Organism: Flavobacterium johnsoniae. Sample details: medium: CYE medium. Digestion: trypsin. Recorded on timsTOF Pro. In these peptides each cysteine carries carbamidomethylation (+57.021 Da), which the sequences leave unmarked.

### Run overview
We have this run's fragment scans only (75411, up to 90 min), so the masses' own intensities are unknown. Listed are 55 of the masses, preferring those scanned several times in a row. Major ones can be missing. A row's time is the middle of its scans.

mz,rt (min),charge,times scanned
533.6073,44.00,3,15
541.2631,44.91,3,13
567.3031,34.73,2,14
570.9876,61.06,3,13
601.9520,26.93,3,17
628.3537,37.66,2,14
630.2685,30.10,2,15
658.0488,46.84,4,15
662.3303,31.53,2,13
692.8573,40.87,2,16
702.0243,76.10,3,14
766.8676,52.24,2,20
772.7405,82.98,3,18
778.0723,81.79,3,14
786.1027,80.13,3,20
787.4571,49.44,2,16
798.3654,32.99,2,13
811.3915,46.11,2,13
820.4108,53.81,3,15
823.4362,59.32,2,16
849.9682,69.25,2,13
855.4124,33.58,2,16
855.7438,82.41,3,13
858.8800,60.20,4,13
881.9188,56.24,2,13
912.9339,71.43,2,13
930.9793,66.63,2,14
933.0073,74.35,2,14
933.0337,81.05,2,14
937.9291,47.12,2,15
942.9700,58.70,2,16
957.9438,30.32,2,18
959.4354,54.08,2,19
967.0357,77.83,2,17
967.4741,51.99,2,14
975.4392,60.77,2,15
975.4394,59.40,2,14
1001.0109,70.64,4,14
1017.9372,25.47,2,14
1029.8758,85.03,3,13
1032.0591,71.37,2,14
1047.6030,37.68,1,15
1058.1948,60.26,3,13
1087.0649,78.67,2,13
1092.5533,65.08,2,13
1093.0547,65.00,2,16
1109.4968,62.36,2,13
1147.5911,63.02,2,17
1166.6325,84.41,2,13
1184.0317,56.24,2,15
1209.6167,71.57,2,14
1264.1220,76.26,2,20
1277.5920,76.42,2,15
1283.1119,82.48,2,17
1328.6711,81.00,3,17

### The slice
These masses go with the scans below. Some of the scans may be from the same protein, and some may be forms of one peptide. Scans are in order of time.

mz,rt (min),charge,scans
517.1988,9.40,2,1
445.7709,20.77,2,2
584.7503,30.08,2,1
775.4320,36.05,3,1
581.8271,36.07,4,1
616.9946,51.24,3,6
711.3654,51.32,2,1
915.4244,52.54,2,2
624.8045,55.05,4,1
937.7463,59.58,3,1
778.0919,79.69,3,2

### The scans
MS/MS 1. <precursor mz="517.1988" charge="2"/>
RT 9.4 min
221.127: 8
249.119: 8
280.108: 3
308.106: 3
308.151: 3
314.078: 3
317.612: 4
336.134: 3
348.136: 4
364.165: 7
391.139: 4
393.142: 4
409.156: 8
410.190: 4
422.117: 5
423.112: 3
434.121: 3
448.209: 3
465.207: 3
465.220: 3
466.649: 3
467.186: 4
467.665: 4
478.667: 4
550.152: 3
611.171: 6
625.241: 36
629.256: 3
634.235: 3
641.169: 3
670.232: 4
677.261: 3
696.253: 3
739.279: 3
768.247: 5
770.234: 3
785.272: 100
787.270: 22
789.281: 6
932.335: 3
Candidate: TFCCTGCK - 98%
Source protein: Copper-exporting ATPase (Fjoh_2536, A5FGV9)
Labelled peaks:
221.127: 8 a2
249.119: 8 b2
280.108: 3 internal-FC-CO
308.106: 3 internal-FC
308.151: 3 unknown
314.078: 3 unknown
317.612: 4 unknown
336.134: 3 unknown
348.136: 4 unknown
364.165: 7 y3
391.139: 4 b3-H2O
393.142: 4 y6++
409.156: 8 b3
410.190: 4 unknown
422.117: 5 internal-CCT
423.112: 3 unknown
434.121: 3 unknown
448.209: 3 unknown
465.207: 3 y4
465.220: 3 unknown
466.649: 3 unknown
467.186: 4 unknown
467.665: 4 unknown
478.667: 4 unknown
550.152: 3 unknown
611.171: 6 unknown
625.241: 36 y5
629.256: 3 unknown
634.235: 3 unknown
641.169: 3 unknown
670.232: 4 b5
677.261: 3 unknown
696.253: 3 unknown
739.279: 3 unknown
768.247: 5 y6-NH3
770.234: 3 unknown
785.272: 100 y6
787.270: 22 unknown
789.281: 6 unknown
932.335: 3 y7

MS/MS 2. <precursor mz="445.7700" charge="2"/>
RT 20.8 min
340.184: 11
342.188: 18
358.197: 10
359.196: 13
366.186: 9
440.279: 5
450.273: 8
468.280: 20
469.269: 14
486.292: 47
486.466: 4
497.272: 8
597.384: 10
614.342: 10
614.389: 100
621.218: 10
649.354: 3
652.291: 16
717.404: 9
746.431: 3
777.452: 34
Candidate: unidentified

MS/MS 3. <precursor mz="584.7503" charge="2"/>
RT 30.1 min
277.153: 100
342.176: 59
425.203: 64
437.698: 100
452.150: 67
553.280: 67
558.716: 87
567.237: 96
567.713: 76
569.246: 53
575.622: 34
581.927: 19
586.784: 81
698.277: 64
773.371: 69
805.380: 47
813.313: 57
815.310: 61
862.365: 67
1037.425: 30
Candidate: NQLDEFDCK - 99%
Source protein: O-methyltransferase-like protein (Fjoh_4998, A5F9X0)
Labelled peaks:
277.153: 100 unknown
342.176: 59 unknown
425.203: 64 unknown
437.698: 100 unknown
452.150: 67 unknown
553.280: 67 unknown
558.716: 87 unknown
567.237: 96 unknown
567.713: 76 unknown
569.246: 53 y4
575.622: 34 unknown
581.927: 19 unknown
586.784: 81 unknown
698.277: 64 y5
773.371: 69 unknown
805.380: 47 unknown
813.313: 57 y6
815.310: 61 unknown
862.365: 67 b7
1037.425: 30 y8-NH3

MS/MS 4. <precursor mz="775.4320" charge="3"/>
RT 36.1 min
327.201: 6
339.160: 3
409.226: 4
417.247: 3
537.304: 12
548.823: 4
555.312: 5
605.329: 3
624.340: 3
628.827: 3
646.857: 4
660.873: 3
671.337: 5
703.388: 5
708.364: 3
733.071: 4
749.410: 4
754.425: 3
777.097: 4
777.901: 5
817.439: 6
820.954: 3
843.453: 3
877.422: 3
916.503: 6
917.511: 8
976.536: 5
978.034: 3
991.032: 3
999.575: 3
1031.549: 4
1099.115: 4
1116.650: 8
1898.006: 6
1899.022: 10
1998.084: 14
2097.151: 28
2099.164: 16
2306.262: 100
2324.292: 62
Candidate: QVVVEKPVNNTTVVNDKDVVK - 90%
Source protein: OmpA-OmpF porin, OOP family (SAMN05444388_10859, A0A1M5R9S3)
Labelled peaks:
327.201: 6 b3
339.160: 3 unknown
409.226: 4 y7++
417.247: 3 unknown
537.304: 12 b5-H2O
548.823: 4 unknown
555.312: 5 b5
605.329: 3 unknown
624.340: 3 unknown
628.827: 3 unknown
646.857: 4 unknown
660.873: 3 unknown
671.337: 5 unknown
703.388: 5 unknown
708.364: 3 unknown
733.071: 4 unknown
749.410: 4 unknown
754.425: 3 b14++
777.097: 4 unknown
777.901: 5 unknown
817.439: 6 y7
820.954: 3 unknown
843.453: 3 unknown
877.422: 3 unknown
916.503: 6 y8
917.511: 8 unknown
976.536: 5 b9-NH3
978.034: 3 unknown
991.032: 3 y18-NH3++
999.575: 3 unknown
1031.549: 4 b19-NH3++
1099.115: 4 unknown
1116.650: 8 unknown
1898.006: 6 unknown
1899.022: 10 y17
1998.084: 14 y18
2097.151: 28 y19
2099.164: 16 unknown
2306.262: 100 unknown
2324.292: 62 unknown

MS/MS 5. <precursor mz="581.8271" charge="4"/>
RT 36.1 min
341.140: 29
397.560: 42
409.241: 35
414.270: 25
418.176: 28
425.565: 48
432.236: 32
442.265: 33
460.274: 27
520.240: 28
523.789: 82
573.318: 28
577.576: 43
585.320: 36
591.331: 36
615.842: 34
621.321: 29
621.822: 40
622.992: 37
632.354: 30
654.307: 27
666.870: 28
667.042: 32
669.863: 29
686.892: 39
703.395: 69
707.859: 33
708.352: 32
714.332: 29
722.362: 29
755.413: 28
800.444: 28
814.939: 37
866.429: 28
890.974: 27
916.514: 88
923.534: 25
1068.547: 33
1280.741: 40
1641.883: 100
Candidate: QVVVEKPVNNTTVVNDKDVVK - 60%
Source protein: OmpA-OmpF porin, OOP family (SAMN05444388_10859, A0A1M5R9S3), if the peptide is right
Labelled peaks:
341.140: 29 unknown
397.560: 42 unknown
409.241: 35 b4-NH3
414.270: 25 unknown
418.176: 28 unknown
425.565: 48 unknown
432.236: 32 unknown
442.265: 33 y4-H2O
460.274: 27 y4
520.240: 28 unknown
523.789: 82 unknown
573.318: 28 unknown
577.576: 43 parent-NH3++++
585.320: 36 unknown
591.331: 36 unknown
615.842: 34 unknown
621.321: 29 unknown
621.822: 40 unknown
622.992: 37 unknown
632.354: 30 unknown
654.307: 27 unknown
666.870: 28 unknown
667.042: 32 unknown
669.863: 29 unknown
686.892: 39 unknown
703.395: 69 y6
707.859: 33 unknown
708.352: 32 unknown
714.332: 29 unknown
722.362: 29 unknown
755.413: 28 unknown
800.444: 28 unknown
814.939: 37 unknown
866.429: 28 unknown
890.974: 27 unknown
916.514: 88 y8
923.534: 25 unknown
1068.547: 33 unknown
1280.741: 40 unknown
1641.883: 100 y15

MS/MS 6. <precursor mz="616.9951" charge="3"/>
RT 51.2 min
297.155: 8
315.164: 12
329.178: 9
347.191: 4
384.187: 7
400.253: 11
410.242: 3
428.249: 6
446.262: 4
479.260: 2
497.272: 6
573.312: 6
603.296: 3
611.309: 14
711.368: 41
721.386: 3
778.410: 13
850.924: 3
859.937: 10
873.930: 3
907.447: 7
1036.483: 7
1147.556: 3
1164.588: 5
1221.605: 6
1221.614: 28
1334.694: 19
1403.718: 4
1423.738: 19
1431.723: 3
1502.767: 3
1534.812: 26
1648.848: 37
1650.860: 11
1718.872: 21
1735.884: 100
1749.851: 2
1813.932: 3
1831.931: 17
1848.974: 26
Candidate: ISNISIGKEEGFQVEAK - 99%
Source protein: Hypothetical lipoprotein (Fjoh_3417, A5FEE3)
Labelled peaks:
297.155: 8 b3-H2O
315.164: 12 b3
329.178: 9 y3-H2O
347.191: 4 y3
384.187: 7 unknown
400.253: 11 a4
410.242: 3 b4-H2O
428.249: 6 b4
446.262: 4 y4
479.260: 2 unknown
497.272: 6 b5-H2O
573.312: 6 unknown
603.296: 3 unknown
611.309: 14 y11++
711.368: 41 y13++
721.386: 3 y6
778.410: 13 y7
850.924: 3 unknown
859.937: 10 y16-NH3++
873.930: 3 unknown
907.447: 7 y8
1036.483: 7 y9
1147.556: 3 y10-NH3
1164.588: 5 y10
1221.605: 6 unknown
1221.614: 28 y11
1334.694: 19 y12
1403.718: 4 b13
1423.738: 19 unknown
1431.723: 3 unknown
1502.767: 3 b14
1534.812: 26 y14
1648.848: 37 y15
1650.860: 11 unknown
1718.872: 21 y16-NH3
1735.884: 100 y16
1749.851: 2 unknown
1813.932: 3 unknown
1831.931: 17 unknown
1848.974: 26 parent

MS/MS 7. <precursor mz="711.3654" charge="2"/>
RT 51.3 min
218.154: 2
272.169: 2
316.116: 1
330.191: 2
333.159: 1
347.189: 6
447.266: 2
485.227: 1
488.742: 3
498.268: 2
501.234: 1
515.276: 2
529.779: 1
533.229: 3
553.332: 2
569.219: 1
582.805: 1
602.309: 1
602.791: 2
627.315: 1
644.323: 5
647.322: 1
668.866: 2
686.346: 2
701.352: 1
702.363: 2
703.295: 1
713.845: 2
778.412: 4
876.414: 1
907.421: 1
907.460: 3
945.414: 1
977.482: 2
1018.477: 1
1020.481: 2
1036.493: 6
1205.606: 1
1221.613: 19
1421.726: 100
Relative to scan 6, the neutral mass is about 427.25 Da lighter. The peaks in common include that scan's y3, y7, y8, y9 and y11.
Candidate: SIGKEEGFQVEAK - 99%
Source protein: Hypothetical lipoprotein (Fjoh_3417, A5FEE3)
Labelled peaks:
218.154: 2 y2
272.169: 2 unknown
316.116: 1 internal-EEG
330.191: 2 unknown
333.159: 1 internal-GFQ
347.189: 6 y3
447.266: 2 unknown
485.227: 1 unknown
488.742: 3 b9++
498.268: 2 unknown
501.234: 1 unknown
515.276: 2 b5
529.779: 1 unknown
533.229: 3 unknown
553.332: 2 unknown
569.219: 1 unknown
582.805: 1 y10++
602.309: 1 y11-H2O++
602.791: 2 b11++
627.315: 1 unknown
644.323: 5 b6
647.322: 1 unknown
668.866: 2 unknown
686.346: 2 unknown
701.352: 1 b7
702.363: 2 parent-H2O++
703.295: 1 unknown
713.845: 2 unknown
778.412: 4 y7
876.414: 1 unknown
907.421: 1 unknown
907.460: 3 y8
945.414: 1 unknown
977.482: 2 unknown
1018.477: 1 y9-H2O
1020.481: 2 unknown
1036.493: 6 y9
1205.606: 1 unknown
1221.613: 19 y11
1421.726: 100 parent

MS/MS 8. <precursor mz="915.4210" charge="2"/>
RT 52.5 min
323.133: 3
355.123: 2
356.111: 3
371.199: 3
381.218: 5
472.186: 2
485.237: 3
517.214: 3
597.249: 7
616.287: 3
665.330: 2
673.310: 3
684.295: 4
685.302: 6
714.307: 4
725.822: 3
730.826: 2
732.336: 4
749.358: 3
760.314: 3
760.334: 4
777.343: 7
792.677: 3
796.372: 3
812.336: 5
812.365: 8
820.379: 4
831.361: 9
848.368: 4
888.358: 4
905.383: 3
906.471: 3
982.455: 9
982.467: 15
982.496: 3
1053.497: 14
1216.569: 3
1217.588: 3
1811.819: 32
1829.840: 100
Candidate: QLENEYAGIQGDMAYK - 99%
Source protein: Aspartate-semialdehyde dehydrogenase (asd, A5FKA9)
Labelled peaks:
323.133: 3 unknown
355.123: 2 unknown
356.111: 3 unknown
371.199: 3 b3
381.218: 5 y3
472.186: 2 unknown
485.237: 3 b4
517.214: 3 unknown
597.249: 7 b5-NH3
616.287: 3 unknown
665.330: 2 unknown
673.310: 3 y12++
684.295: 4 y6
685.302: 6 unknown
714.307: 4 unknown
725.822: 3 unknown
730.826: 2 unknown
732.336: 4 unknown
749.358: 3 unknown
760.314: 3 b6-NH3
760.334: 4 unknown
777.343: 7 b6
792.677: 3 unknown
796.372: 3 unknown
812.336: 5 unknown
812.365: 8 y7
820.379: 4 unknown
831.361: 9 b7-NH3
848.368: 4 b7
888.358: 4 b8-NH3
905.383: 3 b8
906.471: 3 unknown
982.455: 9 unknown
982.467: 15 y9
982.496: 3 unknown
1053.497: 14 y10
1216.569: 3 y11
1217.588: 3 unknown
1811.819: 32 unknown
1829.840: 100 parent

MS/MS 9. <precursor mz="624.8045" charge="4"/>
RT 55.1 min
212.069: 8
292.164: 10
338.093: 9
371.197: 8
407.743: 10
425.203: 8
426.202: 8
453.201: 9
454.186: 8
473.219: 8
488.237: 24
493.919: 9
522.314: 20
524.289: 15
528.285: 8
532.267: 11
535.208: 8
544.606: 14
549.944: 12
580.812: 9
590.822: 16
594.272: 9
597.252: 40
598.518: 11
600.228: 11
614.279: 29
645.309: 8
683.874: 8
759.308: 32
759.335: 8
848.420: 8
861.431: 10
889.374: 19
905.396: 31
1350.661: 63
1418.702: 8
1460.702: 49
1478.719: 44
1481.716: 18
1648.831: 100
Relative to scan 8, this peptide measures about 666.36 Da heavier. The peaks in common include scan 8's b3 and b8. Moved by the same mass: that scan's y6 to 1350.661 (y11 here), y7 to 1478.719 (y12 here), y9 to 1648.831 (y14 here).
Candidate: QLENEYAGIQGDMAYKYPIHR - 90%
Source protein: Aspartate-semialdehyde dehydrogenase (asd, A5FKA9)
Labelled peaks:
212.069: 8 unknown
292.164: 10 internal-YK
338.093: 9 unknown
371.197: 8 b3
407.743: 10 unknown
425.203: 8 unknown
426.202: 8 unknown
453.201: 9 unknown
454.186: 8 unknown
473.219: 8 unknown
488.237: 24 unknown
493.919: 9 unknown
522.314: 20 y4
524.289: 15 y8++
528.285: 8 unknown
532.267: 11 unknown
535.208: 8 unknown
544.606: 14 unknown
549.944: 12 unknown
580.812: 9 unknown
590.822: 16 unknown
594.272: 9 unknown
597.252: 40 b5-NH3
598.518: 11 unknown
600.228: 11 unknown
614.279: 29 b5
645.309: 8 unknown
683.874: 8 unknown
759.308: 32 unknown
759.335: 8 b6-H2O
848.420: 8 unknown
861.431: 10 unknown
889.374: 19 unknown
905.396: 31 b8
1350.661: 63 y11
1418.702: 8 unknown
1460.702: 49 y12-H2O
1478.719: 44 y12
1481.716: 18 unknown
1648.831: 100 y14

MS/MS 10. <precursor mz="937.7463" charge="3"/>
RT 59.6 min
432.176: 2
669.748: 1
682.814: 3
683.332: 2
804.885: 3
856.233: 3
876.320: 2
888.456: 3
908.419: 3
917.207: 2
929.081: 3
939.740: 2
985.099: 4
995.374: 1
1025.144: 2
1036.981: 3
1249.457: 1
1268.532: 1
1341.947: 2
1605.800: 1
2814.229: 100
Candidate: SEQSCFHCGLEIPKDEEINFDEK - 60%
Source protein: Copper-exporting ATPase (Fjoh_2536, A5FGV9), if the peptide is right
Labelled peaks:
432.176: 2 b4
669.748: 1 unknown
682.814: 3 unknown
683.332: 2 unknown
804.885: 3 unknown
856.233: 3 unknown
876.320: 2 b7
888.456: 3 y15++
908.419: 3 unknown
917.207: 2 unknown
929.081: 3 unknown
939.740: 2 unknown
985.099: 4 unknown
995.374: 1 unknown
1025.144: 2 unknown
1036.981: 3 y17++
1249.457: 1 unknown
1268.532: 1 b21++
1341.947: 2 unknown
1605.800: 1 unknown
2814.229: 100 unknown

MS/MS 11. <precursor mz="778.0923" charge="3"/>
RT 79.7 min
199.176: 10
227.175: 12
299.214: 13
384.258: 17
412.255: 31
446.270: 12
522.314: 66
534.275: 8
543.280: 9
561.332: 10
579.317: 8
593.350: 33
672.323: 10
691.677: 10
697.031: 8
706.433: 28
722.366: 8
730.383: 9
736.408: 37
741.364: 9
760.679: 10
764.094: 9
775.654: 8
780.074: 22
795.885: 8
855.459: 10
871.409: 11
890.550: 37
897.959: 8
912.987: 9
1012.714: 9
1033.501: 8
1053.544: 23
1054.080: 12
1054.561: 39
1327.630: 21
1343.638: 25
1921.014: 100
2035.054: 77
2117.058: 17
Candidate: IIANPNCSTIQMVLALAPLHR - 90%
Source protein: Aspartate-semialdehyde dehydrogenase (asd, A5FKA9)
Labelled peaks:
199.176: 10 unknown
227.175: 12 b2
299.214: 13 unknown
384.258: 17 a4
412.255: 31 b4
446.270: 12 unknown
522.314: 66 y4
534.275: 8 unknown
543.280: 9 unknown
561.332: 10 unknown
579.317: 8 unknown
593.350: 33 y5
672.323: 10 unknown
691.677: 10 unknown
697.031: 8 unknown
706.433: 28 y6
722.366: 8 unknown
730.383: 9 unknown
736.408: 37 unknown
741.364: 9 unknown
760.679: 10 unknown
764.094: 9 unknown
775.654: 8 unknown
780.074: 22 unknown
795.885: 8 unknown
855.459: 10 y15++
871.409: 11 unknown
890.550: 37 y8
897.959: 8 unknown
912.987: 9 unknown
1012.714: 9 unknown
1033.501: 8 unknown
1053.544: 23 y19++
1054.080: 12 unknown
1054.561: 39 unknown
1327.630: 21 unknown
1343.638: 25 b12
1921.014: 100 y17
2035.054: 77 y18
2117.058: 17 unknown

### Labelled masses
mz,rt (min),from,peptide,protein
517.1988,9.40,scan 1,TFCCTGCK,Copper-exporting ATPase (A5FGV9)
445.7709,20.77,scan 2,no label,-
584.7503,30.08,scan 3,NQLDEFDCK,O-methyltransferase-like protein (A5F9X0)
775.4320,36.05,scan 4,QVVVEKPVNNTTVVNDKDVVK,"OmpA-OmpF porin, OOP family (A0A1M5R9S3)"
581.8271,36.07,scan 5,QVVVEKPVNNTTVVNDKDVVK (uncertain),"OmpA-OmpF porin, OOP family (A0A1M5R9S3), if the peptide is right"
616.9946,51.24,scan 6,ISNISIGKEEGFQVEAK,Hypothetical lipoprotein (A5FEE3)
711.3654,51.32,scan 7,SIGKEEGFQVEAK,Hypothetical lipoprotein (A5FEE3)
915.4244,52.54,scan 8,QLENEYAGIQGDMAYK,asd
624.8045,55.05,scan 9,QLENEYAGIQGDMAYKYPIHR,asd
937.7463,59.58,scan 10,SEQSCFHCGLEIPKDEEINFDEK (uncertain),"Copper-exporting ATPase (A5FGV9), if the peptide is right"
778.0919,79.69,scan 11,IIANPNCSTIQMVLALAPLHR,asd

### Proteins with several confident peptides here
- Scans 6 and 7: 2 peptides of Hypothetical lipoprotein (Fjoh_3417, A5FEE3). These scans cover residues 75-91 of its 138 residues.
- Scans 8, 9 and 11: 3 peptides of Aspartate-semialdehyde dehydrogenase (asd, A5FKA9). These scans cover residues 120-140 and 165-185 of its 329 residues.